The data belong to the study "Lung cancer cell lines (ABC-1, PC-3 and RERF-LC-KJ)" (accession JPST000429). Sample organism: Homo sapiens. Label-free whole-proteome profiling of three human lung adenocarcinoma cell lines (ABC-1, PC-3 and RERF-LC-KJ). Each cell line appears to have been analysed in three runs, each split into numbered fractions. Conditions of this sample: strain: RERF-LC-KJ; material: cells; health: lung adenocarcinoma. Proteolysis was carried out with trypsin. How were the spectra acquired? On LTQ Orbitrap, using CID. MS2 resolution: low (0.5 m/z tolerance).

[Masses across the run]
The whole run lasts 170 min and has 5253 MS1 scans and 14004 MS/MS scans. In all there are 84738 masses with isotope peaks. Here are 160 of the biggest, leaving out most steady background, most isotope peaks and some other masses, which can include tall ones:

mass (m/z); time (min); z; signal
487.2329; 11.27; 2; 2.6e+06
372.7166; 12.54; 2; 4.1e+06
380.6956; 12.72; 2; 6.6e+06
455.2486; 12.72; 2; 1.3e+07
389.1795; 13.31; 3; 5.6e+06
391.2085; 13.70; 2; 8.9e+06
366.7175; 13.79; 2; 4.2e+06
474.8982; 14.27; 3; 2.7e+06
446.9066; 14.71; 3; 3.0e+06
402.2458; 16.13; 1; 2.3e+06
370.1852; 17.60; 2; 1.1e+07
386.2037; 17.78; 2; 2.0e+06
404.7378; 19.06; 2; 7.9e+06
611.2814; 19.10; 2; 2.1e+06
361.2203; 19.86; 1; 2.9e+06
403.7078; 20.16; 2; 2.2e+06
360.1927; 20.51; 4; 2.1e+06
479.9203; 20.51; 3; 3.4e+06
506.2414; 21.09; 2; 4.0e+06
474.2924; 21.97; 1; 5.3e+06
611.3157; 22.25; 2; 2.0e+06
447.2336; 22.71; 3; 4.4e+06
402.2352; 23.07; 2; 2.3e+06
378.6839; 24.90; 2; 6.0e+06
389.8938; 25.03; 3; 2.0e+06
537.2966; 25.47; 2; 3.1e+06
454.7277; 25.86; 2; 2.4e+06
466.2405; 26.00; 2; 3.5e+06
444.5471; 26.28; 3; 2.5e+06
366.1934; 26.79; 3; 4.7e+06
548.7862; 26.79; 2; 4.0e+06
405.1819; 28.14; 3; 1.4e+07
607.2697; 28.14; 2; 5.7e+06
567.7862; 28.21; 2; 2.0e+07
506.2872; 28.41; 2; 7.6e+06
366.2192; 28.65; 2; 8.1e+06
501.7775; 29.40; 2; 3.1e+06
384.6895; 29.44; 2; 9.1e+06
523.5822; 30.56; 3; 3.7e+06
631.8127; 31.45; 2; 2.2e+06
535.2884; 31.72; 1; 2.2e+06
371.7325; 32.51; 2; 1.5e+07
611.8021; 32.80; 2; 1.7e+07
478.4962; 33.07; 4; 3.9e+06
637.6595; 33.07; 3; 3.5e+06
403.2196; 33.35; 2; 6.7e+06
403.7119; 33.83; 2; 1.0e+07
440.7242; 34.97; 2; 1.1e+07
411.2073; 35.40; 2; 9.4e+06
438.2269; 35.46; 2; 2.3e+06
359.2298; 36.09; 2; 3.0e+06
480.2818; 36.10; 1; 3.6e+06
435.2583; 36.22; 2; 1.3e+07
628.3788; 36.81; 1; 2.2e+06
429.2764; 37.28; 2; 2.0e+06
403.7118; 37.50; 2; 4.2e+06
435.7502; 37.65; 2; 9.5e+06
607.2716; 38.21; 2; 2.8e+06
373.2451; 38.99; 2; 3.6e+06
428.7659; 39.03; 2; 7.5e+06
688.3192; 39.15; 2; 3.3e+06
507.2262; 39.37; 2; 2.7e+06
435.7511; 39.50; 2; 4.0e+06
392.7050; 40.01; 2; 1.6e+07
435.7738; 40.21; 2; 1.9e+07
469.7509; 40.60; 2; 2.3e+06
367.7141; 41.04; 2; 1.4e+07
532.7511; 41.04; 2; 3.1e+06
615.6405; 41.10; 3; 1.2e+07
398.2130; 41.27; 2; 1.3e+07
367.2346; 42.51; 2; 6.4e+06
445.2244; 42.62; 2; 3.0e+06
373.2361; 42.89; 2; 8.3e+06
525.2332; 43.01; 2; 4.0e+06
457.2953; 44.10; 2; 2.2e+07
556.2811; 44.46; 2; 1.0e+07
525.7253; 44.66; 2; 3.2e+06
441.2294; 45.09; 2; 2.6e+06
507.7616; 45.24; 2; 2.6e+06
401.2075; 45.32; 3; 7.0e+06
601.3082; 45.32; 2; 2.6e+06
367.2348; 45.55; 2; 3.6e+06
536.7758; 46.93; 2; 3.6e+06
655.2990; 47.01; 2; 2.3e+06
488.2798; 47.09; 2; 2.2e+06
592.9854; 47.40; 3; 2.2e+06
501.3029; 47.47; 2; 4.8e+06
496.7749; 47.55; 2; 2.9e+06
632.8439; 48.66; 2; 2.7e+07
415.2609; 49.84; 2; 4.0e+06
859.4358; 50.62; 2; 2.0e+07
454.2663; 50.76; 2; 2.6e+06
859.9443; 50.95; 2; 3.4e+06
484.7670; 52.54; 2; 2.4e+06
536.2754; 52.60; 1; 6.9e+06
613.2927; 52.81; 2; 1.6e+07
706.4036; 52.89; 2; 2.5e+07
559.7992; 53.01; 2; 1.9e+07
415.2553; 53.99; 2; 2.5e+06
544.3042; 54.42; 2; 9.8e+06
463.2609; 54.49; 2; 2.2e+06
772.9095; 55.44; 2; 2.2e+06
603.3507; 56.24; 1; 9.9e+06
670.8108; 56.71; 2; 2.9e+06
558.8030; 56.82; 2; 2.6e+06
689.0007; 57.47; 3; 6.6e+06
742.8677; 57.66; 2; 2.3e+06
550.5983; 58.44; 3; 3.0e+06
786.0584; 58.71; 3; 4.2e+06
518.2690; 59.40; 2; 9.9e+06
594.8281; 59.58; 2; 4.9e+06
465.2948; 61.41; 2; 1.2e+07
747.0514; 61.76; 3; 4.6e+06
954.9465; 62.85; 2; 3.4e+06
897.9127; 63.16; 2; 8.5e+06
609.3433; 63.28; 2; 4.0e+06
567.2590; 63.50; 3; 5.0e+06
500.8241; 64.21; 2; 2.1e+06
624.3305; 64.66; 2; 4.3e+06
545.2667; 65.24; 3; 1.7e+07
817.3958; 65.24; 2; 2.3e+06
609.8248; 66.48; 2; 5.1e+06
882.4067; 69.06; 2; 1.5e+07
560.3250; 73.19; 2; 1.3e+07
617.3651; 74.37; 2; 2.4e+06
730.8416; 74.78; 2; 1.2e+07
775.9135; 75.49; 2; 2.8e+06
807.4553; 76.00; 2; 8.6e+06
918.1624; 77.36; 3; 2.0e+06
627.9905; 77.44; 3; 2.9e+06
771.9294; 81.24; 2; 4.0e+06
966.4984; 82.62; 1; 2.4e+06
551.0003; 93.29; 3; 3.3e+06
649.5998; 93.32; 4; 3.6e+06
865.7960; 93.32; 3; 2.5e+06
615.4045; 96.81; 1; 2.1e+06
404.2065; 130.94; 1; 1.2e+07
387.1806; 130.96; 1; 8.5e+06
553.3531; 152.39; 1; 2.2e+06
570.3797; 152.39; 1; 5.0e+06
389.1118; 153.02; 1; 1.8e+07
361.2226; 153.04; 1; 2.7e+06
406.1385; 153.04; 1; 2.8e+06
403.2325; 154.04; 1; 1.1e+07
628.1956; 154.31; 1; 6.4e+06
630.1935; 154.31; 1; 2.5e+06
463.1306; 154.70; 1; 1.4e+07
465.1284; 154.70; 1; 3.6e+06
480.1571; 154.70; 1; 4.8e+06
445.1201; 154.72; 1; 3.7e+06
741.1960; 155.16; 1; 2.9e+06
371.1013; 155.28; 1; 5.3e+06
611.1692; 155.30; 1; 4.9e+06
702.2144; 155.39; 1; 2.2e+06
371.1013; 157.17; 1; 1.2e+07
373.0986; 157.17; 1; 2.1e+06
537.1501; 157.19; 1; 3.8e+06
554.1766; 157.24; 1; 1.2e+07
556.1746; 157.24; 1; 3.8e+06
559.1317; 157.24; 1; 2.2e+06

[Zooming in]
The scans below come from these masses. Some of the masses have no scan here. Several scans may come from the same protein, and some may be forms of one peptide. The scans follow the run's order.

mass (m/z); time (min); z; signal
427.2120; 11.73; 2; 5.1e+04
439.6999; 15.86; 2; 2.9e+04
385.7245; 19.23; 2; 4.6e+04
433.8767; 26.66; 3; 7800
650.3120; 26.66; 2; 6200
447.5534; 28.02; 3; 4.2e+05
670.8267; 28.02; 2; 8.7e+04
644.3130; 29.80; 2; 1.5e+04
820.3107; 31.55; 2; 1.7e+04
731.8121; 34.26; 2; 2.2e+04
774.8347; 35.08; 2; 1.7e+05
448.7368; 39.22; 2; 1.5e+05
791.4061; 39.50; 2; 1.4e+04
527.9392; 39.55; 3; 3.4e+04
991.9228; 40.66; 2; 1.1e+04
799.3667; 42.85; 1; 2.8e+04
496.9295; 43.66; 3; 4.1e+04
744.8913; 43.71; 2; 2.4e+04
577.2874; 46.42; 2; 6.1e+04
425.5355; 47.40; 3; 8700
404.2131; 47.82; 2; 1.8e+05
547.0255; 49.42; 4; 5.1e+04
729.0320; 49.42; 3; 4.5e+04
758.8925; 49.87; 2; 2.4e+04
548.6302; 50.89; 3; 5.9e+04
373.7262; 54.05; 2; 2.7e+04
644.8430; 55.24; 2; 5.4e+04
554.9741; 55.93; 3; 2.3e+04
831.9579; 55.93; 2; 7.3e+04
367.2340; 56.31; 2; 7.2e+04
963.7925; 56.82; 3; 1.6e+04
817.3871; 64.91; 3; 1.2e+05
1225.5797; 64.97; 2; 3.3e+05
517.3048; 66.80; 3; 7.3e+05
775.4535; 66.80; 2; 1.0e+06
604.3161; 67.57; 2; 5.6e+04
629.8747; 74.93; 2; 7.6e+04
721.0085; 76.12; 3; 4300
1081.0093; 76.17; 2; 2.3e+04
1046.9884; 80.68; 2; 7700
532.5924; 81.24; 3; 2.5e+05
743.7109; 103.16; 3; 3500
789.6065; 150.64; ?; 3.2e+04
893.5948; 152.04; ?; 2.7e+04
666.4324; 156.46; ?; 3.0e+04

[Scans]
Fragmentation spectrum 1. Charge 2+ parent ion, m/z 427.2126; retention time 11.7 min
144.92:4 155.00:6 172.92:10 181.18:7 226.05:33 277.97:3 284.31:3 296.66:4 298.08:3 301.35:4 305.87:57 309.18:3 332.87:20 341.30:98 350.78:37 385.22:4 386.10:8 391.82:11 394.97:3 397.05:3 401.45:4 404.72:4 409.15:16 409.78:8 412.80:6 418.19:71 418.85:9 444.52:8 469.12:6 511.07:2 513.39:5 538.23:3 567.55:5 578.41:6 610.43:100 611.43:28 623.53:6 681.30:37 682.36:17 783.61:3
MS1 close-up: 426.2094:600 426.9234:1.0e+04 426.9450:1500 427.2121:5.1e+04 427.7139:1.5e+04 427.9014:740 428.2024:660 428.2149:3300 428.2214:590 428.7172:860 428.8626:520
Fragment assignments: 284.31 y2, 385.22 y3, 513.39 y4, 610.43 y5, 305.87 y5++, 681.30 y6, 391.82 y7++, 172.92 b2, 469.12 b5, 155.00 b2-H2O, 226.05 b3-H2O, 341.30 b4 or y6++, 418.19 parent-H2O++, 611.43 y5 M+1, 682.36 y6 M+1
Candidate: ATAPQTQH
ID confidence: secure

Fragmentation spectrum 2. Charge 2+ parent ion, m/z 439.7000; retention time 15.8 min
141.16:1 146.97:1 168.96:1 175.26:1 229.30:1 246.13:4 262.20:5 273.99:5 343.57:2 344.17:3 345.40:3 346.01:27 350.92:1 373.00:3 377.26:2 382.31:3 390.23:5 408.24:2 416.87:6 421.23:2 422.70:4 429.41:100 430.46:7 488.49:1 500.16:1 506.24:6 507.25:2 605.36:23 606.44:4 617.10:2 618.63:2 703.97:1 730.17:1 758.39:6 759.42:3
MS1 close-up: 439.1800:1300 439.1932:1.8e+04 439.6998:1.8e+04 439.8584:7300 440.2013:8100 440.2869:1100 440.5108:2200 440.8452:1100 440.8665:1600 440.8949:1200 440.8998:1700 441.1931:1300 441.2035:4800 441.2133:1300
Fragment assignments: 262.20 y2, 506.24 y4, 605.36 y5, 273.99 b2, 617.10 b5, 246.13 a2, 345.40 a3, 507.25 y4 M+1, 606.44 y5 M+1
Candidate: C[+71.0371]VVEDDK
ID confidence: probable

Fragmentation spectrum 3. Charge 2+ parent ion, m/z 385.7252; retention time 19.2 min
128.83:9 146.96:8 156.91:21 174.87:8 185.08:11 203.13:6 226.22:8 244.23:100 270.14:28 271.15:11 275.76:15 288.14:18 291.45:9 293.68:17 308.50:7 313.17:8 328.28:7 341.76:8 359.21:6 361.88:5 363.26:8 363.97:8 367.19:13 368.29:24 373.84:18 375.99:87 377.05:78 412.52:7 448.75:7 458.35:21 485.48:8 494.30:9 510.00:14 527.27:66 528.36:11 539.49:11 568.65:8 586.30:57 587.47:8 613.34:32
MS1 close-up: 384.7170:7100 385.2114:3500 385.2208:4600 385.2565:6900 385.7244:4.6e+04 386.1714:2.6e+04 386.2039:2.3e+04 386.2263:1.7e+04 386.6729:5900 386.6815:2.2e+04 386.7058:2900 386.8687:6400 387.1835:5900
Fragment assignments: 146.96 y1, 244.23 y2, 359.21 y3, 458.35 y4, 586.30 y5, 293.68 y5++, 185.08 b2, 313.17 b3, 527.27 b5, 226.22 y2-H2O, 528.36 b5 M+1, 587.47 y5 M+1
Candidate: LAQVDPK
ID confidence: probable

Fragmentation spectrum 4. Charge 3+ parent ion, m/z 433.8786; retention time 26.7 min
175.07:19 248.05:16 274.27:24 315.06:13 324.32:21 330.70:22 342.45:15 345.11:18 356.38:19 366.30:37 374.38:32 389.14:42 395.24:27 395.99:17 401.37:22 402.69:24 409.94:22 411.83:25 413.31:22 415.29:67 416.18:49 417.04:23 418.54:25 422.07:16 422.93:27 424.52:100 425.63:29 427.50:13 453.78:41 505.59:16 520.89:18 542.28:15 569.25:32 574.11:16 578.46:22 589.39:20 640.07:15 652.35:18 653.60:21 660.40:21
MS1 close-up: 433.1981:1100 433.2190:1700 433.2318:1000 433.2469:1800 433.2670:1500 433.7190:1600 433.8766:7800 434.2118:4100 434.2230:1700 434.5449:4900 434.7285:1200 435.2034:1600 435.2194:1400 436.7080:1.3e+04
Fragment assignments: 175.07 y1, 395.24 y3, 569.25 y4, 356.38 y6++, 389.14 b3, 589.39 b5, 660.40 b6, 330.70 b6++, 366.30 b7++
Candidate: KYPEAAAC[+71.0371]YGR
ID confidence: probable

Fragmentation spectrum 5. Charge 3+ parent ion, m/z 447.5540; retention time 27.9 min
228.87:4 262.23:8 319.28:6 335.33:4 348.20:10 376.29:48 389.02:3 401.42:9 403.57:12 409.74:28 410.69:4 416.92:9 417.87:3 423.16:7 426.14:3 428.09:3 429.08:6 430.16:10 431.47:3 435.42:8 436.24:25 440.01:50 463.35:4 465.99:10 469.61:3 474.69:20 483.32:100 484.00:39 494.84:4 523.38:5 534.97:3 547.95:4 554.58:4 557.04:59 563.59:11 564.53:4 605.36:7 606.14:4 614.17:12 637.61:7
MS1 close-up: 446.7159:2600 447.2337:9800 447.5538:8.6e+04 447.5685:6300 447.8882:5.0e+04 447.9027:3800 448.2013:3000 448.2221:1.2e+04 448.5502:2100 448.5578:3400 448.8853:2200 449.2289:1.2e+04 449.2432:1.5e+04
Fragment assignments: 262.23 y2, 319.28 y3, 376.29 y4, 523.38 y5, 484.00 y9++, 547.95 y10++, 409.74 b7++, 483.32 b8++
Candidate: MDKVC[+71.0371]AVFGGSR
ID confidence: probable

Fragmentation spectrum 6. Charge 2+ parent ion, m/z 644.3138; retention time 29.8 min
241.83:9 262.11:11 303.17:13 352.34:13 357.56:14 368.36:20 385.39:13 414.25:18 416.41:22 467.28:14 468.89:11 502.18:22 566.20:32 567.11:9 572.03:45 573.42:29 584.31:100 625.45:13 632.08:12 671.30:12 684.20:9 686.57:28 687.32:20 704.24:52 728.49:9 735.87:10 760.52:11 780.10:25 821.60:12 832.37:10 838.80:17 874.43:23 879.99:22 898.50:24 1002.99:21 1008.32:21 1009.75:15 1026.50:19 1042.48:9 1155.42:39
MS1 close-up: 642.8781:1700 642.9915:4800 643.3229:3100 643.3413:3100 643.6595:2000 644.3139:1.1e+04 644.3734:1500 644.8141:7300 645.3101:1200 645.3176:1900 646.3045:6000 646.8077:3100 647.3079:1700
Fragment assignments: 262.11 y2, 704.24 y6, 874.43 y8, 414.25 b4, 584.31 b6, 671.30 b7, 898.50 b9, 1026.50 b10, 1155.42 b11, 1042.48 y10-H2O, 467.28 b5-H2O, 566.20 b6-H2O, 567.11 b6-H2O M+1
Candidate: VQGEAVSNIQEN
ID confidence: secure

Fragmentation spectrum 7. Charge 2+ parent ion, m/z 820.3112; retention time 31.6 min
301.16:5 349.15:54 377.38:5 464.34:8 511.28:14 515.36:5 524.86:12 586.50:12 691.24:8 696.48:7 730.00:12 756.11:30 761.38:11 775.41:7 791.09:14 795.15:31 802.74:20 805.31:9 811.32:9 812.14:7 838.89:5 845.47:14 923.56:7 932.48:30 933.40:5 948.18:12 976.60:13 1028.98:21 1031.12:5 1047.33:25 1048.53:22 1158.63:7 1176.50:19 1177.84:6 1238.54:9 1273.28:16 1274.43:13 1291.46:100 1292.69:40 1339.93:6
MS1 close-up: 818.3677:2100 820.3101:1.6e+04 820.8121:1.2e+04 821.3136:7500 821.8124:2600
Fragment assignments: 349.15 y2, 795.15 y6, 932.48 y7, 756.11 y12++, 301.16 b3, 845.47 b7, 976.60 b8, 1291.46 b11, 691.24 b6-NH3, 1273.28 b11-H2O, 464.34 y3 or b4, 1047.33 b9 or y8, 1176.50 y9 or b10, 811.32 parent-H2O++, 933.40 y7 M+1
Candidate: [+42.0106]-SNGYEDHMAEDC[+71.0371]R
ID confidence: probable

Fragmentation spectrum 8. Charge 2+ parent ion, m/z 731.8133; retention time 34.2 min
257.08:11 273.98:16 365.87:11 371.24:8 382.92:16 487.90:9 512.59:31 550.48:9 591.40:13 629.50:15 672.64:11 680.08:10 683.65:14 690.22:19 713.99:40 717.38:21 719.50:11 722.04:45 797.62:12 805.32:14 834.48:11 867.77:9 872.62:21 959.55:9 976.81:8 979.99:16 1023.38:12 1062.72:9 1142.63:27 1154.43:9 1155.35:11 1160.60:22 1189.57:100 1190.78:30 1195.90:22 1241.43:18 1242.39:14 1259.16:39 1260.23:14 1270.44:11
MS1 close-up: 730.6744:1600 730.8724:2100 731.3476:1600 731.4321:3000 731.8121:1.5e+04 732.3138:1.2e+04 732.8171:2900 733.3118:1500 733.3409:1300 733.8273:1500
Fragment assignments: 629.50 y5, 872.62 y7, 959.55 y8, 1189.57 y10, 591.40 b5, 719.50 b6, 834.48 b7, 1160.60 b9, 371.24 b3-H2O, 1142.63 b9-H2O
Candidate: C[+71.0371]VDDSQDYYVGK
ID confidence: probable

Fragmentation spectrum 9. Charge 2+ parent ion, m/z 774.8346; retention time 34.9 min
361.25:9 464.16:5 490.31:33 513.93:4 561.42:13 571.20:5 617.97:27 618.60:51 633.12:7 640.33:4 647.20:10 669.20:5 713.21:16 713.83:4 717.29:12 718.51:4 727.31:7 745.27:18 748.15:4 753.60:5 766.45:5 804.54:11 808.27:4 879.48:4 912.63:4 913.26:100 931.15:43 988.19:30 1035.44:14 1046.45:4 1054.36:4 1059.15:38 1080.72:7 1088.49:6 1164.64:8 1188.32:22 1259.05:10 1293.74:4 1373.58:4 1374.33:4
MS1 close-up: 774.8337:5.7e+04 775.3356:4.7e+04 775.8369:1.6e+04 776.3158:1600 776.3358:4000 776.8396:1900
Fragment assignments: 361.25 y3, 490.31 y4, 561.42 y5, 618.60 y6, 717.29 y7, 804.54 y8, 1035.44 y10, 1164.64 y11, 647.20 y12++, 571.20 b6, 745.27 b7, 931.15 b9, 988.19 b10, 1059.15 b11, 1188.32 b12, 727.31 b7-H2O, 913.26 b9-H2O
Candidate: [+42.0106]-AAAEEGC[+71.0371]SVGAEADR
ID confidence: probable

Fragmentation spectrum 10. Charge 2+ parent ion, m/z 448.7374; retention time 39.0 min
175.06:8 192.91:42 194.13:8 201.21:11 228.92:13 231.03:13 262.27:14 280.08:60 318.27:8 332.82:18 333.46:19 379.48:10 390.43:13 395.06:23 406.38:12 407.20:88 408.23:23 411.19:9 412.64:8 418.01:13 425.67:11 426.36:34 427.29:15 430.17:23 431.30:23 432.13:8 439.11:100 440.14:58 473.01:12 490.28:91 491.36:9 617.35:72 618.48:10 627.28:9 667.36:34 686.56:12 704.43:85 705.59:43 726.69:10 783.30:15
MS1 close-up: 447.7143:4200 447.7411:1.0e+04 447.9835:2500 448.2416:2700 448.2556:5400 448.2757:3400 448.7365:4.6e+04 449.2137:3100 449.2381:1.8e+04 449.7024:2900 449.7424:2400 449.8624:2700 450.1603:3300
Fragment assignments: 192.91 y1, 280.08 y2, 490.28 y4, 627.28 y5, 783.30 y7, 407.20 b4, 617.35 b6, 704.43 b7, 175.06 y1-H2O, 408.23 b4 M+1, 491.36 y4 M+1, 618.48 b6 M+1, 705.59 b7 M+1
Candidate: LGVHPLSC[+71.0371]
ID confidence: probable

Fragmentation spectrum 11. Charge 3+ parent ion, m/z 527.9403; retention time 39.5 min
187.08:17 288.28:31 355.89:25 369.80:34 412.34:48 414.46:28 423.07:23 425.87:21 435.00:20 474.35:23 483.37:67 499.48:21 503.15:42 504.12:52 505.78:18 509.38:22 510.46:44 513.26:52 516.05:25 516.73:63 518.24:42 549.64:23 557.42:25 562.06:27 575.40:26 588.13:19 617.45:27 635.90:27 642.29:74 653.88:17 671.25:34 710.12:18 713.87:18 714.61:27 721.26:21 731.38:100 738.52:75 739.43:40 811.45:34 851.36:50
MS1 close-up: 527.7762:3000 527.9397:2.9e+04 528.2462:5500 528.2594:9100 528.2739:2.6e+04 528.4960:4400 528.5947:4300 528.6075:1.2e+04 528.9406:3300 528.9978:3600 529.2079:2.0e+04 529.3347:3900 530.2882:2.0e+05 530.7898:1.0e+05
Fragment assignments: 288.28 y2, 504.12 y4, 575.40 y5, 731.38 y7, 617.45 y11++, 851.36 b7
Candidate: FNSKYNPVGASELR
ID confidence: probable

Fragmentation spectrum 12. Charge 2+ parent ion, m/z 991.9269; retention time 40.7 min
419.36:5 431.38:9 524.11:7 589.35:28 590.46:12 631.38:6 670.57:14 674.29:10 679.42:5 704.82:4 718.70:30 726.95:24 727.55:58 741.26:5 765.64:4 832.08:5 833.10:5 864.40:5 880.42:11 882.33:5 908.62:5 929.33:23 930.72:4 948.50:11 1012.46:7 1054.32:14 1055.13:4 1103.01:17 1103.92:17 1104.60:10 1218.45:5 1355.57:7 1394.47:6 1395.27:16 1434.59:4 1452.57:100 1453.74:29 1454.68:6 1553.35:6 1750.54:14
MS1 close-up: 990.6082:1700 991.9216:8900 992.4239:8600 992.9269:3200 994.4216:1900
Fragment assignments: 431.38 y4, 589.35 y6, 929.33 y10, 1218.45 y12, 1355.57 y13, 1452.57 y14, 726.95 y14++, 880.42 b7, 1054.32 b8, 1394.47 b12, 741.26 b13++, 1434.59 y14-H2O, 590.46 y6 M+1, 1055.13 b8 M+1, 1453.74 y14 M+1
Candidate: [+42.0106]-MEEVPHDC[+71.0371]PGADSAQAGR
ID confidence: probable

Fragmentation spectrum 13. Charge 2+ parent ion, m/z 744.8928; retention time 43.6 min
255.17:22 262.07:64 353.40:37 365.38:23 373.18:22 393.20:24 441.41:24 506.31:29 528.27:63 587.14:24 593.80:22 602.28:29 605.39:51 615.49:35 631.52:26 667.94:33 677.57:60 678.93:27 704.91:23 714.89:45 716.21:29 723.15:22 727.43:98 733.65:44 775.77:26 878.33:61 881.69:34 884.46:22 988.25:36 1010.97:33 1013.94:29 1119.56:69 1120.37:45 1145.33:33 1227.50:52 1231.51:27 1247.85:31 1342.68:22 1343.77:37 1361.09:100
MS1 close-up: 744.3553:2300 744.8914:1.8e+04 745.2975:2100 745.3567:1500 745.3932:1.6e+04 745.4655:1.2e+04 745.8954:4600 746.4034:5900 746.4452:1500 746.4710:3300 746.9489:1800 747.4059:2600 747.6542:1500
Relative to scan 2, this peptide measures about 610.39 Da heavier. Shared peaks include scan 2's y2, y4 and y5. Moved by the same mass: that scan's b2 to 884.46 (b7 here), b5 to 1227.50 (b10 here).
Fragment assignments: 262.07 y2, 506.31 y4, 605.39 y5, 878.33 y7, 1119.56 y9, 1247.85 y10, 393.20 b6++, 884.46 b7, 1227.50 b10, 1342.68 b11, 1120.37 y9 M+1
Candidate: KLQIQC[+71.0371]VVEDDK
ID confidence: probable

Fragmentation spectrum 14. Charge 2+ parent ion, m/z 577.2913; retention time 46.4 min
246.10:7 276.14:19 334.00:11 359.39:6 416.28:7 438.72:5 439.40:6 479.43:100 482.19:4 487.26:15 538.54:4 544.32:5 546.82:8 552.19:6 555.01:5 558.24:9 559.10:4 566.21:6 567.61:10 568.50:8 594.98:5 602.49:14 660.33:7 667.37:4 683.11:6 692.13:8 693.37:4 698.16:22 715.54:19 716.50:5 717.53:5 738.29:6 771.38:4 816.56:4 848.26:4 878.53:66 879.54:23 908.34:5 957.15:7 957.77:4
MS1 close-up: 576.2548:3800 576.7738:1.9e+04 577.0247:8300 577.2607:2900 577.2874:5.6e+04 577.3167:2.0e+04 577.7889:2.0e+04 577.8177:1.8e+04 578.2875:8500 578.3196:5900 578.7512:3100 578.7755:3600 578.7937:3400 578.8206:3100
Fragment assignments: 246.10 y2, 359.39 y3, 416.28 y4, 487.26 y5, 602.49 y6, 715.54 y7, 878.53 y8, 276.14 b2, 439.40 b3, 552.19 b4, 667.37 b5, 738.29 b6, 908.34 b8, 716.50 y7 M+1, 879.54 y8 M+1
Candidate: TC[+71.0371]YLDAGLAR
ID confidence: probable

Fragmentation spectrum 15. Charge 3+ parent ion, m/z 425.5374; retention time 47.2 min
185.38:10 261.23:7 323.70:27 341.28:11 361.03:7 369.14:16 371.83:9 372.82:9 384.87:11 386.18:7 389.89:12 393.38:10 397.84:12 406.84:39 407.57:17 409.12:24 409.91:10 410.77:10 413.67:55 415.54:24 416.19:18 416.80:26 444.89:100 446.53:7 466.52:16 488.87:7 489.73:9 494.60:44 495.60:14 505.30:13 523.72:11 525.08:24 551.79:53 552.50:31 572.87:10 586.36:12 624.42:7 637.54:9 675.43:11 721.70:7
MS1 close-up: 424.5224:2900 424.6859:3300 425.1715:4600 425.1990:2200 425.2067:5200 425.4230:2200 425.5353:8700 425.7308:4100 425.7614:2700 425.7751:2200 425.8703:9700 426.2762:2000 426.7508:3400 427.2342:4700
Fragment assignments: 494.60 b8++, 416.19 b7++ or y6++
Candidate: EEADQEERIR
ID confidence: favoured

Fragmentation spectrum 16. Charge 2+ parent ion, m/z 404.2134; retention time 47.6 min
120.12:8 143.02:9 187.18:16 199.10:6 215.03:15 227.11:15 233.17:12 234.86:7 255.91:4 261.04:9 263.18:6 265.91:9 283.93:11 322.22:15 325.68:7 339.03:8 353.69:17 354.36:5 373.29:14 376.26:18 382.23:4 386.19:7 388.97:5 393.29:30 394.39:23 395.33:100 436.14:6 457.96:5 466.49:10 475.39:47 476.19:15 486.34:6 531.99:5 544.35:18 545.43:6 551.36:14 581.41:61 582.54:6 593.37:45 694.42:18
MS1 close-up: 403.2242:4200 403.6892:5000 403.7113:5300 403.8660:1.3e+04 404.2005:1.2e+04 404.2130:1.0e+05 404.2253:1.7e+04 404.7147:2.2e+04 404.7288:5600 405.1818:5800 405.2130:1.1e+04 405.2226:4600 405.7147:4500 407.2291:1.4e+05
Fragment assignments: 393.29 y3, 581.41 y5, 694.42 y6, 227.11 b2, 376.26 y3-NH3, 544.35 b5-H2O, 395.33 parent-H2O++, 545.43 b5-H2O M+1, 582.54 y5 M+1
Candidate: LLGMM[+15.9949]AR
ID confidence: probable

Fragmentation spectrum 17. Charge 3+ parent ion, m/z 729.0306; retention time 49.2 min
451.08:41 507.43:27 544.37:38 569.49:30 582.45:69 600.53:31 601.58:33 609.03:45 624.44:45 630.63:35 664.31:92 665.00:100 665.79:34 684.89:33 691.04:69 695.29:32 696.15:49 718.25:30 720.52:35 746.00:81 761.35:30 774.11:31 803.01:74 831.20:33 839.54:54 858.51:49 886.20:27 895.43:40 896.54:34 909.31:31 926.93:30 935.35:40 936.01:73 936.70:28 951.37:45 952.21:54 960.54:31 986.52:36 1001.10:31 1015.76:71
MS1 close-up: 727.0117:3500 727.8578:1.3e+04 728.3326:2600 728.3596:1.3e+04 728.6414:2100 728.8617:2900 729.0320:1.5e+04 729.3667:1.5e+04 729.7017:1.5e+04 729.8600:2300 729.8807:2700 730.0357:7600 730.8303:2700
Fragment assignments: 582.45 y5, 695.29 y6, 858.51 y7, 986.52 y8, 600.53 b11++, 664.31 b12++, 746.00 b13++, 831.20 b15++, 1015.76 b18++, 886.20 b16-H2O++, 507.43 y13+++ or y4-H2O, 926.93 y16-H2O++ or y16-NH3++
Candidate: DAEPRPPHGELQYLGQIQH
ID confidence: secure

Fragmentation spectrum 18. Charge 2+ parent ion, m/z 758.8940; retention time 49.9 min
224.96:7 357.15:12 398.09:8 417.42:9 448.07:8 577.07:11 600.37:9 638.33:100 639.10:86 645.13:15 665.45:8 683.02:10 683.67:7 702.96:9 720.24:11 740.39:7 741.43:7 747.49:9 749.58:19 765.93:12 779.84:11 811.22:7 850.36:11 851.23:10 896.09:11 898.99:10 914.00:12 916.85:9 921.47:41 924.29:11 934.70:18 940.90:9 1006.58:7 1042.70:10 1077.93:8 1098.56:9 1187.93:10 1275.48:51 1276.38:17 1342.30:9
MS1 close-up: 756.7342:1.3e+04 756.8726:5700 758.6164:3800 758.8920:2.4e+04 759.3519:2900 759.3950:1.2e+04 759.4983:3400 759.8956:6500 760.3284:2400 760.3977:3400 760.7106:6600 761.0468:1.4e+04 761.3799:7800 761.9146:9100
Fragment assignments: 417.42 y3, 1006.58 y8, 1275.48 y11, 638.33 y11++, 224.96 b2-NH3, 1276.38 y11 M+1
Candidate: LQPTAQFDAQELR
ID confidence: probable

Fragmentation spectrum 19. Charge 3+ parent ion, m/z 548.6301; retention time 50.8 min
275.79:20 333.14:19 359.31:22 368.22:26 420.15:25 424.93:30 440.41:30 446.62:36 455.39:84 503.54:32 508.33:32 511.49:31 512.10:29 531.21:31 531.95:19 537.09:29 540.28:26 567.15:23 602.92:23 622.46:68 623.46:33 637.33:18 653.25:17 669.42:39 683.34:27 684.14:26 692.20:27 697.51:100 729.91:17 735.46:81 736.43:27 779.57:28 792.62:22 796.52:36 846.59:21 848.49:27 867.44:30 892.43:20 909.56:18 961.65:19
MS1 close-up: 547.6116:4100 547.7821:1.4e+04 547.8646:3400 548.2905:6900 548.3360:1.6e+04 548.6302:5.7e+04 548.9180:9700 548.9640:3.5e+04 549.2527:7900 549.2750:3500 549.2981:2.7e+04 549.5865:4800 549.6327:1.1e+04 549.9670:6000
Fragment assignments: 508.33 y4, 622.46 y5, 735.46 y6, 368.22 y6++, 848.49 y7, 424.93 y7++, 961.65 y8, 683.34 b6, 796.52 b7, 909.56 b8, 455.39 b8++, 512.10 b9++, 623.46 y5 M+1, 736.43 y6 M+1
Candidate: QARPDDLLINTYPK
ID confidence: probable

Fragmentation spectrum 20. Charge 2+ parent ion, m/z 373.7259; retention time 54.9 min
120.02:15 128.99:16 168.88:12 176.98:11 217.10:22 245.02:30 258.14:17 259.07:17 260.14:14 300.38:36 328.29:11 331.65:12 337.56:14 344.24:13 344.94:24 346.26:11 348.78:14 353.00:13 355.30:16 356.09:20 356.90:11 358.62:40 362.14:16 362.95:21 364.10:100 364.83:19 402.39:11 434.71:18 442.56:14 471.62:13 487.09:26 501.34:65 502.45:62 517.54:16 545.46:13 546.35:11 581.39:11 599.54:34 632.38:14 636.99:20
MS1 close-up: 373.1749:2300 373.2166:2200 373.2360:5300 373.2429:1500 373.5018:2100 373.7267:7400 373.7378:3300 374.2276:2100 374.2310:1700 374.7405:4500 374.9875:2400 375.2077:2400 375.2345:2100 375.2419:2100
Fragment assignments: 245.02 y5++, 258.14 b3, 501.34 b6, 128.99 y1-H2O, 344.94 b4 or y3, 364.83 parent-H2O++
Candidate: VASSGVVK
ID confidence: outside chance
Next best: LETGVVK at M+1 (outside chance); GTSVAAIK (outside chance)

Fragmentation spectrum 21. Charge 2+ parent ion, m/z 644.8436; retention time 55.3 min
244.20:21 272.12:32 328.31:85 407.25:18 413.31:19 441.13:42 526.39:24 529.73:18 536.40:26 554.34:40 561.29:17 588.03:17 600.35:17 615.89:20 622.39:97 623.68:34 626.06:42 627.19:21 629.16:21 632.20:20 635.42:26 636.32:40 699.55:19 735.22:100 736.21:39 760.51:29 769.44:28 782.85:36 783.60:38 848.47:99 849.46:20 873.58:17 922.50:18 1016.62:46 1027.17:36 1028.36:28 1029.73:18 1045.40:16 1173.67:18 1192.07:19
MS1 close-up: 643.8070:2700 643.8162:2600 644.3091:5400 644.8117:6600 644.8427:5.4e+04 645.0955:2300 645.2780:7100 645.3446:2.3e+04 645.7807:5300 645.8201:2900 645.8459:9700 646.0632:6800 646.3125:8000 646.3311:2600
Relative to scan 19, the neutral mass is about 355.20 Da lighter. Recurring here: scan 19's y5, y6 and y7. Shifted by that mass: that scan's b6 to 328.31 (b3 here), b7 to 441.13 (b4 here), b8 to 554.34 (b5 here).
Fragment assignments: 244.20 y2, 407.25 y3, 622.39 y5, 735.22 y6, 848.47 y7, 328.31 b3, 441.13 b4, 554.34 b5, 1045.40 b9, 1173.67 y10-H2O, 536.40 b5-H2O, 413.31 a4, 526.39 a5, 636.32 parent-H2O++, 736.21 y6 M+1, 849.46 y7 M+1
Candidate: PDDLLINTYPK
ID confidence: secure

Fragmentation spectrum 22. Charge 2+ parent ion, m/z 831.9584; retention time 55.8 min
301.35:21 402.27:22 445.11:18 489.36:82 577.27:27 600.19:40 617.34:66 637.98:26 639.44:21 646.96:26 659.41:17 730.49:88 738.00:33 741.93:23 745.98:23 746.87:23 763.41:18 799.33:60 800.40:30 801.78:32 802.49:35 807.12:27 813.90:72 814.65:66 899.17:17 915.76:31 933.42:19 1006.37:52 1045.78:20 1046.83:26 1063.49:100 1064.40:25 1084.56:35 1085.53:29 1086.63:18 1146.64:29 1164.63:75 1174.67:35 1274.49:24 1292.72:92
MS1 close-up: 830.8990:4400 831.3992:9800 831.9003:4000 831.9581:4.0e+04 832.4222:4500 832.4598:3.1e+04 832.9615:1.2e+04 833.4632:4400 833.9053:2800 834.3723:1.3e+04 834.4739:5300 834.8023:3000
Fragment assignments: 301.35 y3, 402.27 y4, 489.36 y5, 617.34 y6, 730.49 y7, 1006.37 y9, 1063.49 y10, 1164.63 y11, 1292.72 y12, 646.96 y12++, 746.87 y14++, 600.19 b6, 933.42 b9, 1046.83 b10, 1174.67 b11, 637.98 y12-H2O++, 639.44 b7-H2O, 802.49 b8-H2O, 1146.64 y11-H2O or a11, 1064.40 y10 M+1
Candidate: AVSIQTGYLIQSTGPK
ID confidence: secure

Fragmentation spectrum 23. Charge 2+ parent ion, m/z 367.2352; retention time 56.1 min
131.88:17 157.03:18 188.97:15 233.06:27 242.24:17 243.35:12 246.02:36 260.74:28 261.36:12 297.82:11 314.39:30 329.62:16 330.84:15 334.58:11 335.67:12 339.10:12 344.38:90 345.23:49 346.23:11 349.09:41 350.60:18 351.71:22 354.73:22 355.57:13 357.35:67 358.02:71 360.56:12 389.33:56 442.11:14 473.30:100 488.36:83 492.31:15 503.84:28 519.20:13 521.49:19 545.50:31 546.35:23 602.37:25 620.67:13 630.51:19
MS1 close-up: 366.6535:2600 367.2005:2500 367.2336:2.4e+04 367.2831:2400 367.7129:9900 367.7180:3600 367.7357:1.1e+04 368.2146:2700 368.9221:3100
Fragment assignments: 246.02 y3, 345.23 y4, 492.31 y5, 242.24 b2, 389.33 b3, 488.36 b4, 545.50 b5, 602.37 b6, 358.02 parent-H2O++
Candidate: KIFVGGI
ID confidence: uncertain
Next best: KLFVGGI (uncertain); KLFVGGL (outside chance)

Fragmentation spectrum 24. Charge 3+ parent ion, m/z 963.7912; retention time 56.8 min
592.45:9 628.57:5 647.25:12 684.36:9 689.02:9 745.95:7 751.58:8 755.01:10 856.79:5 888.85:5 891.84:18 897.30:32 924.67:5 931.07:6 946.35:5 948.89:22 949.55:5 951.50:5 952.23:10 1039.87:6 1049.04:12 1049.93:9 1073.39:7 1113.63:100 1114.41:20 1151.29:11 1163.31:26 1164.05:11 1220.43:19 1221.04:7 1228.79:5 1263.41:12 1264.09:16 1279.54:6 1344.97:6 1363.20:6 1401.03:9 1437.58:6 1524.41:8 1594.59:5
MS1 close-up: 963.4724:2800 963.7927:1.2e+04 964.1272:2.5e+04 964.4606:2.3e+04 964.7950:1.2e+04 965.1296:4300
Fragment assignments: 1279.54 y12, 1437.58 y14, 755.01 y15++, 891.84 y18++, 948.89 y19++, 1049.04 y21++, 1113.63 y22++, 1163.31 y23++, 1220.43 y24++, 1264.09 y25++, 1344.97 y26++, 897.30 y26+++, 931.07 y27+++, 1151.29 b23++, 745.95 y15-H2O++, 647.25 b6-NH3, 1363.20 b27-H2O++
Candidate: VTYSNVEEADAAMAASPHAVDGNTVELK
ID confidence: probable

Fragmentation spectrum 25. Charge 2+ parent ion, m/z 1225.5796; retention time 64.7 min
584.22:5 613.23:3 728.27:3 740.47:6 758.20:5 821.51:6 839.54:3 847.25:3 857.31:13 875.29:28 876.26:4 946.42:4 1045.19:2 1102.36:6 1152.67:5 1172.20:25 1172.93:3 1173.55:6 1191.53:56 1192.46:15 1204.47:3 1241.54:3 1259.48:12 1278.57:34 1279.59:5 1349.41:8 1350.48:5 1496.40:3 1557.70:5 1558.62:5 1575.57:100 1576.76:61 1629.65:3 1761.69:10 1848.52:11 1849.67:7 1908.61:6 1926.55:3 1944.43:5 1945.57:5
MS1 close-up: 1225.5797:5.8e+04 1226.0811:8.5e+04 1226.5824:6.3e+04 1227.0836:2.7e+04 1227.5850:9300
Fragment assignments: 821.51 y7, 1191.53 y11, 1278.57 y12, 1349.41 y13, 1575.57 y15, 1761.69 y17, 1848.52 y18, 875.29 b8, 1172.20 b11, 1259.48 b12, 1629.65 b16, 1944.43 b19, 1173.55 y11-H2O, 1557.70 y15-H2O, 1558.62 y15-NH3, 584.22 b5-H2O, 728.27 b7-H2O, 857.31 b8-H2O, 1496.40 b15-H2O, 1926.55 b19-H2O, 847.25 a8, 876.26 b8 M+1, 1192.46 y11 M+1, 1279.59 y12 M+1, 1350.48 y13 M+1, 1576.76 y15 M+1, 1849.67 y18 M+1, 1945.57 b19 M+1
Candidate: EEEDVSGEPEASPSADTTILFVK
ID confidence: probable

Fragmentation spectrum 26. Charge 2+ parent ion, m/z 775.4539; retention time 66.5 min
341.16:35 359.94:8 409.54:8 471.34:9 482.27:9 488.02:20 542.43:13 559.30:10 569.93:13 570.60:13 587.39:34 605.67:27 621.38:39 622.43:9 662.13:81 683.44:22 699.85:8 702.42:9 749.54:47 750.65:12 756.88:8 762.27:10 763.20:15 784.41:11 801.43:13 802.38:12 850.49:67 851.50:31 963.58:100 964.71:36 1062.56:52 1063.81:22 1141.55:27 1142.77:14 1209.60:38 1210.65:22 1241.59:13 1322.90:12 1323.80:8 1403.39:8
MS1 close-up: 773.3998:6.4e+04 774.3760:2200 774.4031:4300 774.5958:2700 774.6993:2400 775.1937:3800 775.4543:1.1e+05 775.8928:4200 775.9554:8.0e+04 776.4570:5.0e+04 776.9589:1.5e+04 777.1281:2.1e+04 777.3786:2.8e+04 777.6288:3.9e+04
Fragment assignments: 621.38 y5, 749.54 y6, 850.49 y7, 963.58 y8, 482.27 y8++, 1062.56 y9, 1209.60 y10, 605.67 y10++, 1322.90 y11, 662.13 y11++, 341.16 b3, 488.02 b4, 587.39 b5, 801.43 b7, 1141.55 b10, 702.42 b12++, 471.34 b4-NH3, 683.44 b6-NH3, 784.41 b7-NH3, 559.30 a5, 622.43 y5 M+1, 750.65 y6 M+1, 851.50 y7 M+1, 964.71 y8 M+1, 1210.65 y10 M+1, 1323.80 y11 M+1
Candidate: NILFVITKPDVYK
ID confidence: secure

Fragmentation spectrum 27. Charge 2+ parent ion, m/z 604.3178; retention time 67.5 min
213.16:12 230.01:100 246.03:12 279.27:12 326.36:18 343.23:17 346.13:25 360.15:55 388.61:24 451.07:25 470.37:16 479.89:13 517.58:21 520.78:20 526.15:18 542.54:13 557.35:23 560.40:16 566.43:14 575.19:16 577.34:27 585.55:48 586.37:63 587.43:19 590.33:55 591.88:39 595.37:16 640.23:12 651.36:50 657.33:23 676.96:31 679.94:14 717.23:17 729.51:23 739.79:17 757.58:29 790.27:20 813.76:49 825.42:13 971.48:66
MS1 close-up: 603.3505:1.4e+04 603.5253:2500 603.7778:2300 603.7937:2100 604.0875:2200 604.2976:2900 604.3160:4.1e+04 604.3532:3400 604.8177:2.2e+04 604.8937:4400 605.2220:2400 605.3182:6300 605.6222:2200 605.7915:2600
Fragment assignments: 451.07 y4, 651.36 y6, 825.42 y8, 470.37 b5, 557.35 b6, 757.58 b8, 971.48 b10, 640.23 b7-H2O, 595.37 parent-H2O++
Candidate: ATPLSSTVTLSM
ID confidence: uncertain

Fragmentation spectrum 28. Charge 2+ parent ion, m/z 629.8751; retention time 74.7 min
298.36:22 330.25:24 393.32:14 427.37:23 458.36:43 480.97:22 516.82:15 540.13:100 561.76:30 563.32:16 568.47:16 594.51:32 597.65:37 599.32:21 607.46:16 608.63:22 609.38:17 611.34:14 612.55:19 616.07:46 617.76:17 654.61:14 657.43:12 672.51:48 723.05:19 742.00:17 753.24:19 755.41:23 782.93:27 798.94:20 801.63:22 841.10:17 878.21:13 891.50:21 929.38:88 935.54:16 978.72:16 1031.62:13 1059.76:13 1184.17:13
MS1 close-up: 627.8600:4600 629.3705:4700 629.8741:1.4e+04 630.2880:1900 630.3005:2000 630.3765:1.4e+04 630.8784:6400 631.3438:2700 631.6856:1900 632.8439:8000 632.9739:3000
Fragment assignments: no ion series assigned
Candidate: none found

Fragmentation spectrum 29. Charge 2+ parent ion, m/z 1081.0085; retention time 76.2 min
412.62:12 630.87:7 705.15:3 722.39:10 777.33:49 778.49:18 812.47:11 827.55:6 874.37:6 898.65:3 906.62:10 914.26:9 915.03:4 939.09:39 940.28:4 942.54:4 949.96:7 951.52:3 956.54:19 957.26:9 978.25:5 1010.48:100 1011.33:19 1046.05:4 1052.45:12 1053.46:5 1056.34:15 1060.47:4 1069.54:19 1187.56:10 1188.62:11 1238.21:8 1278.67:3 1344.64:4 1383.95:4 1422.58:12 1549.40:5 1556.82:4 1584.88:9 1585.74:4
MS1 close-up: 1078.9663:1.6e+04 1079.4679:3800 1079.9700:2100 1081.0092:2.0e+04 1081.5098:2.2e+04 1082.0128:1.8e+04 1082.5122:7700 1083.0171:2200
Fragment assignments: 777.33 y7, 906.62 y8, 1187.56 y11, 1584.88 y14, 827.55 b7, 722.39 b6-H2O, 956.54 b8-H2O, 957.26 b8-NH3, 1069.54 b9-H2O, 778.49 y7 M+1, 1585.74 y14 M+1
Candidate: QATFEYSFIPAEPM[+15.9949]GGRPF
ID confidence: probable

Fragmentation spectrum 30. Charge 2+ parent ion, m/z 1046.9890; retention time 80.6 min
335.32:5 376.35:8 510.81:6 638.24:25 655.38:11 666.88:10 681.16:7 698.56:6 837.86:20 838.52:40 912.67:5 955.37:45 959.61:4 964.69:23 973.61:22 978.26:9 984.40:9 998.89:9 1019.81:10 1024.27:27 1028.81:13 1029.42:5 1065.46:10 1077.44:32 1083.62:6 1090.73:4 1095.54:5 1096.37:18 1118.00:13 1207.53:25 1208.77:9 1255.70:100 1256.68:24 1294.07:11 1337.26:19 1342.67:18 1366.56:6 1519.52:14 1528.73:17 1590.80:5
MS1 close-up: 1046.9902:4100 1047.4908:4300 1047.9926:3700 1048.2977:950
Fragment assignments: 838.52 y8, 1095.54 y10, 1255.70 b11, 1342.67 b12, 1528.73 b14, 1256.68 b11 M+1
Candidate: AEPPQC[+71.0371]TSLAWSADGQTLF
ID confidence: probable

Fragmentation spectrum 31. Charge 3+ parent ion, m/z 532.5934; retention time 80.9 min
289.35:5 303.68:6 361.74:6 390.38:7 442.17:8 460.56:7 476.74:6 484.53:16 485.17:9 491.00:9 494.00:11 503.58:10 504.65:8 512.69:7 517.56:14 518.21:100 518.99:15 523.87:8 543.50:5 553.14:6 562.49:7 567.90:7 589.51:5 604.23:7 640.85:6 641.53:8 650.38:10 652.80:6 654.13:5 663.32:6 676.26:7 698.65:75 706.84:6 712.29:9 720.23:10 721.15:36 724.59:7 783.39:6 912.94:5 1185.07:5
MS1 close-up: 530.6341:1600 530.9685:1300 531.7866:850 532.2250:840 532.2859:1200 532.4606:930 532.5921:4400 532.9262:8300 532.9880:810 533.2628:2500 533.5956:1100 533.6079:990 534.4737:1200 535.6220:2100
Fragment assignments: 663.32 y6, 720.23 y7, 553.14 y10++, 676.26 b6, 517.56 b10++
Candidate: MALSSWAQGTSWAAK at M+1
ID confidence: outside chance

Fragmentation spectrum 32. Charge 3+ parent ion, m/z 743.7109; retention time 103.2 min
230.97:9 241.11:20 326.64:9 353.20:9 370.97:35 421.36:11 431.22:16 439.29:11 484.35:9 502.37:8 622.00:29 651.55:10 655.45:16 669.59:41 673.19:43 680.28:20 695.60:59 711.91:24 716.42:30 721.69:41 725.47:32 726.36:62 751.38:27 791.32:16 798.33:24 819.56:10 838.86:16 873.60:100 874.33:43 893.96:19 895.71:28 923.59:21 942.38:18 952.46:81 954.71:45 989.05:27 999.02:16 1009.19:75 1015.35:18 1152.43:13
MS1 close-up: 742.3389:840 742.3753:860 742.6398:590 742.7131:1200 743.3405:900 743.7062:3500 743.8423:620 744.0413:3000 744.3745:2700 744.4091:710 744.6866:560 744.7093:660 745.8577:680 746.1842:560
Fragment assignments: 716.42 y12++, 873.60 y15++, 952.46 y17++, 484.35 b5, 798.33 b8, 680.28 b7-NH3, 1009.19 y18++ or b10
Candidate: NPNSAGRTPNSYLTQAPVWR
ID confidence: favoured

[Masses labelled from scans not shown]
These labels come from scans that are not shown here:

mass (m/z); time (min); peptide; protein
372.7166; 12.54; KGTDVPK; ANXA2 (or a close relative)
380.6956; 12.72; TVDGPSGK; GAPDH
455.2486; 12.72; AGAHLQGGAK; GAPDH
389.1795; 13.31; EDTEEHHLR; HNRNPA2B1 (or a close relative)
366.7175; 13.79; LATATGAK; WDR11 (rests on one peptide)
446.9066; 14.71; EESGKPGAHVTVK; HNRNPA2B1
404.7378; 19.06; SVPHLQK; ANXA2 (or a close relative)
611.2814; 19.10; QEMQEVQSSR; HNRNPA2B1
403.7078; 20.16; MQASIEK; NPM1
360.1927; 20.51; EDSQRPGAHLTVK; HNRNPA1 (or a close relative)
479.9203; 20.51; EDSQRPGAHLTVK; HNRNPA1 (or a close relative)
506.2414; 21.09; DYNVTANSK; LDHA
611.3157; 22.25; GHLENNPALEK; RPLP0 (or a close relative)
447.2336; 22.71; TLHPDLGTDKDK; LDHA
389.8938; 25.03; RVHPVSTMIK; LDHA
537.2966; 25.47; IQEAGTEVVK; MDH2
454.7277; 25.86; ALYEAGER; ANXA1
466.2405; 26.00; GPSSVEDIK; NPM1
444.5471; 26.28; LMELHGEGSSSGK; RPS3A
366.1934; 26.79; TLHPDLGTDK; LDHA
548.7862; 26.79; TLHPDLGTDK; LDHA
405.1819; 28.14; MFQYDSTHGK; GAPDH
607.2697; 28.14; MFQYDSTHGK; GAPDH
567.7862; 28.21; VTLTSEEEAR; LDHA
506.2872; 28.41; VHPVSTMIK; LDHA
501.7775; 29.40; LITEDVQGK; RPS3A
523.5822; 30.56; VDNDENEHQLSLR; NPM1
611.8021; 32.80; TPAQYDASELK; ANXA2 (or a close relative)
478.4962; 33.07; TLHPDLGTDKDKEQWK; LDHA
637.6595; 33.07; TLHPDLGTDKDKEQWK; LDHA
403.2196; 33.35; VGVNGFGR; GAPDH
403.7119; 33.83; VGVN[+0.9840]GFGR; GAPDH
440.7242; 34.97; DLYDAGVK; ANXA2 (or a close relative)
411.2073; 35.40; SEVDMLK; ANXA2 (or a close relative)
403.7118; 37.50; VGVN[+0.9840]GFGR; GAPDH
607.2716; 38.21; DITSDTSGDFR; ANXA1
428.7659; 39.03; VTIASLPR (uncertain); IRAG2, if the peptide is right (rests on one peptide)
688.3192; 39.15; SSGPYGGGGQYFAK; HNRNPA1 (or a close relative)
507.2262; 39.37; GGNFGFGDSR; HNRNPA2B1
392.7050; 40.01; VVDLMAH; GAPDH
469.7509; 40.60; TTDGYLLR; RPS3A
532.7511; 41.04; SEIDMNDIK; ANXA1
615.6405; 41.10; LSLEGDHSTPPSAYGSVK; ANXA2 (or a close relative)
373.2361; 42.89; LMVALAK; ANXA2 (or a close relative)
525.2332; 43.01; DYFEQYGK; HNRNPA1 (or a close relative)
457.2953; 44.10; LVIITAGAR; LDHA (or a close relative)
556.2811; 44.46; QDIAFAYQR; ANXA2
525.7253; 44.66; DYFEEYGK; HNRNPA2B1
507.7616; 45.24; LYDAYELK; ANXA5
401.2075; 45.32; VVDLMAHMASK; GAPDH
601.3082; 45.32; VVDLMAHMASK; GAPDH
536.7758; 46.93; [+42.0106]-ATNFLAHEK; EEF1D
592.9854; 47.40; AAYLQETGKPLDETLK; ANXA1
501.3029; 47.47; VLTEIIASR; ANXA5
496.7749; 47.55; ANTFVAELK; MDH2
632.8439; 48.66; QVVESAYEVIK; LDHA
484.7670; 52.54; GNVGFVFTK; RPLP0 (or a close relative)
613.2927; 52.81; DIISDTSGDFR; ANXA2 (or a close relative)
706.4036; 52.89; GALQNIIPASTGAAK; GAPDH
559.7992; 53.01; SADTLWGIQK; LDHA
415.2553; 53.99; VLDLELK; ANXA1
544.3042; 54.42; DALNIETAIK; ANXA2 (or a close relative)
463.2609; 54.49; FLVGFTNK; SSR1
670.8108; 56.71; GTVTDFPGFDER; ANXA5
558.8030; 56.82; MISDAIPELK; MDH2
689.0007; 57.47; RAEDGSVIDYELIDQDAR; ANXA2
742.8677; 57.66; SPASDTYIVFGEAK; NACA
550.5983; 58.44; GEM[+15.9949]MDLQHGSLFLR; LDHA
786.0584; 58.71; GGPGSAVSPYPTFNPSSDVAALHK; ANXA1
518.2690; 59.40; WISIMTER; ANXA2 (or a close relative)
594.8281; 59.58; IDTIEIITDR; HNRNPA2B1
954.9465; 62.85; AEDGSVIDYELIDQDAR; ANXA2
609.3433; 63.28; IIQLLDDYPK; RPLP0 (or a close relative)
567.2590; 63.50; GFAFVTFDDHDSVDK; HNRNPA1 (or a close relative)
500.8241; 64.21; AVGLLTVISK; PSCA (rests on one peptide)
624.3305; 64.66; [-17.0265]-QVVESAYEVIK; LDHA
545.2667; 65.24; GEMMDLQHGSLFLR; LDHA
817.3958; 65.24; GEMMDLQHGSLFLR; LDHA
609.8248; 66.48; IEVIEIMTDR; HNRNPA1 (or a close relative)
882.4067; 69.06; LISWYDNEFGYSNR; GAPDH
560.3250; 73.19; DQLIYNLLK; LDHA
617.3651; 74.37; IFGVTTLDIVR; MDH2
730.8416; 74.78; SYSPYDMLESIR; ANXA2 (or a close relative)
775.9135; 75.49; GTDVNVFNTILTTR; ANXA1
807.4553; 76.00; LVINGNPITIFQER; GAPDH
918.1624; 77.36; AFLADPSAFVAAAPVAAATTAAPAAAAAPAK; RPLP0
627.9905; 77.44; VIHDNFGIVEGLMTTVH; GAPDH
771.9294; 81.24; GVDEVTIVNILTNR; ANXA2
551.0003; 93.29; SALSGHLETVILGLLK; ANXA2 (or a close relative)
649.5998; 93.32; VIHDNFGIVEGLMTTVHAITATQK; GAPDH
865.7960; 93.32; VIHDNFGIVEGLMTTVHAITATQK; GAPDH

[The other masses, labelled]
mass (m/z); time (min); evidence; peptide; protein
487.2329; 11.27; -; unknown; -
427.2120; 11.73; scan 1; ATAPQTQH; EEF1D
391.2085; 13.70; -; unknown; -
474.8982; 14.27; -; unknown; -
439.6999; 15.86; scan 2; C[+71.0371]VVEDDK; EEF1D (or a close relative)
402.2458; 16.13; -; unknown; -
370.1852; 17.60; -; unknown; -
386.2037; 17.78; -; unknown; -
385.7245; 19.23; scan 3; LAQVDPK; STARD10 (or a close relative)
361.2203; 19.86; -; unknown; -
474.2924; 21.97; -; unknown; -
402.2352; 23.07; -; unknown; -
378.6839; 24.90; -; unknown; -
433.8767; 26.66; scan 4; KYPEAAAC[+71.0371]YGR; STUB1
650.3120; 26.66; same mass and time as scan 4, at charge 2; KYPEAAAC[+71.0371]YGR; STUB1
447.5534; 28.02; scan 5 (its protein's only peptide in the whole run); MDKVC[+71.0371]AVFGGSR; CBR4 (rests on one peptide)
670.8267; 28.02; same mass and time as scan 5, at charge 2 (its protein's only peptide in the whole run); MDKVC[+71.0371]AVFGGSR; CBR4 (rests on one peptide)
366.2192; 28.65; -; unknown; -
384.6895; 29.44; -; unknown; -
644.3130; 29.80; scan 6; VQGEAVSNIQEN; NACA (or a close relative)
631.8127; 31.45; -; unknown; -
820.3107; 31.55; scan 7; [+42.0106]-SNGYEDHMAEDC[+71.0371]R; ELAVL1
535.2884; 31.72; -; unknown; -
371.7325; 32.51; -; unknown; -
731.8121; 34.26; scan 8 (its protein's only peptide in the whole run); C[+71.0371]VDDSQDYYVGK; PSCA (rests on one peptide)
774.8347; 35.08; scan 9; [+42.0106]-AAAEEGC[+71.0371]SVGAEADR; PEX19
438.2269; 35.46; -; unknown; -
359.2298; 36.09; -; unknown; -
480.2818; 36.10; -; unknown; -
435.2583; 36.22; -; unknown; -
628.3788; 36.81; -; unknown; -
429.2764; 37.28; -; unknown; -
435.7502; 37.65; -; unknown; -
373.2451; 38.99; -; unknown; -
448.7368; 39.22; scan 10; LGVHPLSC[+71.0371]; LDHA
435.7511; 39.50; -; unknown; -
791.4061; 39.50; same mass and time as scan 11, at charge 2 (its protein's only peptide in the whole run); FNSKYNPVGASELR; AMPD3 (rests on one peptide)
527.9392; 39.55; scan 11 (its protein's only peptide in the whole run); FNSKYNPVGASELR; AMPD3 (rests on one peptide)
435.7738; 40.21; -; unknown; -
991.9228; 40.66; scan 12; [+42.0106]-MEEVPHDC[+71.0371]PGADSAQAGR; NUBP1
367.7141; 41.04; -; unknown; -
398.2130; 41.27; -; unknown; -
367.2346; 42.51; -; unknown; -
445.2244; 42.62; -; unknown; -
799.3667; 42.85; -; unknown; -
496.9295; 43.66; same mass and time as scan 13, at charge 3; KLQIQC[+71.0371]VVEDDK; EEF1D (or a close relative)
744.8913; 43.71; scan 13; KLQIQC[+71.0371]VVEDDK; EEF1D (or a close relative)
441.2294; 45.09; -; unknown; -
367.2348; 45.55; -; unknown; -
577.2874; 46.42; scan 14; TC[+71.0371]YLDAGLAR; RPL5
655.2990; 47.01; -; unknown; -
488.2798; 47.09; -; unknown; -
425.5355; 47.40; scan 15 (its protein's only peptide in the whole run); EEADQEERIR (uncertain); EPN1 (or a close relative), if the peptide is right (rests on one peptide)
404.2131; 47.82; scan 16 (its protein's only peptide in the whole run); LLGMM[+15.9949]AR; NCAPD2 (rests on one peptide)
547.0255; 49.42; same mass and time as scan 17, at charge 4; DAEPRPPHGELQYLGQIQH; TYMS
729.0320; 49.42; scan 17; DAEPRPPHGELQYLGQIQH; TYMS
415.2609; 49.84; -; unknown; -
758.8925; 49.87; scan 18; LQPTAQFDAQELR; ANXA9
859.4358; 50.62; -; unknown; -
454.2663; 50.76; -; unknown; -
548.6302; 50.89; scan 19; QARPDDLLINTYPK; SULT1A3
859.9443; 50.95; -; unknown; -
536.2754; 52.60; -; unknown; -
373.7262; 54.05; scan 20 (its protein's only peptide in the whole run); VASSGVVK (only a guess); MRTFA, if the peptide is right (rests on one peptide)
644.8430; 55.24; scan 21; PDDLLINTYPK; SULT1A3
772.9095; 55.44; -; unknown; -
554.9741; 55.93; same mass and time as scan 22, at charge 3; AVSIQTGYLIQSTGPK; STARD10
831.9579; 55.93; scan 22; AVSIQTGYLIQSTGPK; STARD10
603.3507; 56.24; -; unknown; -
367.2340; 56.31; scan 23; KIFVGGI (I or L uncertain); HNRNPA2B1 (or a close relative)
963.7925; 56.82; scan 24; VTYSNVEEADAAMAASPHAVDGNTVELK; HNRNPA0
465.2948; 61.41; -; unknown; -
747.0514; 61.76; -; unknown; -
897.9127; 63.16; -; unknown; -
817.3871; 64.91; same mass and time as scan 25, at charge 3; EEEDVSGEPEASPSADTTILFVK; SSR1
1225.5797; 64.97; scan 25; EEEDVSGEPEASPSADTTILFVK; SSR1
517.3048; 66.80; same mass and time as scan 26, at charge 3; NILFVITKPDVYK; NACA (or a close relative)
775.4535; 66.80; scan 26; NILFVITKPDVYK; NACA (or a close relative)
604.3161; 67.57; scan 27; ATPLSSTVTLSM (uncertain); PCNA, if the peptide is right
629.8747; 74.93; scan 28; unknown; -
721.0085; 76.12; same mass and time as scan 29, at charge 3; QATFEYSFIPAEPM[+15.9949]GGRPF; SSR1
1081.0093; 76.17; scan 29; QATFEYSFIPAEPM[+15.9949]GGRPF; SSR1
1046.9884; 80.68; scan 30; AEPPQC[+71.0371]TSLAWSADGQTLF; RACK1
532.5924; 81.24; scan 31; MALSSWAQGTSWAAK at M+1 (only a guess); -
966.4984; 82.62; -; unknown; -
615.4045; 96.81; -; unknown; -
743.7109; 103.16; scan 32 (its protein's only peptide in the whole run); NPNSAGRTPNSYLTQAPVWR (uncertain); FRMD6-AS1, if the peptide is right (rests on one peptide)
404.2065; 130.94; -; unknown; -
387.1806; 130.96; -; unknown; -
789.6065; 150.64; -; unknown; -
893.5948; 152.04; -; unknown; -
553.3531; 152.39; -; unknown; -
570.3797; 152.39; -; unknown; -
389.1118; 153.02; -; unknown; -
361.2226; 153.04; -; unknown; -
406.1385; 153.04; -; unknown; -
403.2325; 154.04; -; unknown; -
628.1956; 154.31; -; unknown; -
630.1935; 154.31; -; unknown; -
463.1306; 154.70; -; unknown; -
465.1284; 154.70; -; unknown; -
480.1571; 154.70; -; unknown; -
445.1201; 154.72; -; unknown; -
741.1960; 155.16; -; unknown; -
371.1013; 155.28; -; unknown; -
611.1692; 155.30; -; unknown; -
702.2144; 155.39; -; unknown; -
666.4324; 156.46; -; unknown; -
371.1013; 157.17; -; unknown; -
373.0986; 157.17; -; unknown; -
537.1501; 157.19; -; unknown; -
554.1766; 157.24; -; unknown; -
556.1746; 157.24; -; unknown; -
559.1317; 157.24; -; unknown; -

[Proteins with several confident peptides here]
- Scans 1, 2 and 13: 3 peptides of Elongation factor 1-delta (EEF1D, P29692). These scans cover residues 124-131 and 242-253 of its 281 residues. 2 of the peptides could also come from a close relative.
- Scans 3 and 22: 2 peptides of START domain-containing protein 10 (STARD10, Q9Y365). These scans cover residues 164-179 and 186-192 of its 291 residues. 1 of the peptides could also come from a close relative.
- Scans 6 and 26: 2 peptides of Nascent polypeptide-associated complex subunit alpha (NACA, Q13765). These scans cover residues 101-113 and 145-156 of its 215 residues. Each could also come from a close relative.
- Scans 19 and 21: 2 peptides of Sulfotransferase 1A3 (SULT1A3, P0DMM9). These scans cover residues 35-48 of its 295 residues.
- Scans 25 and 29: 2 peptides of Translocon-associated protein subunit alpha (SSR1, P43307). These scans cover residues 69-91 and 151-169 of its 286 residues.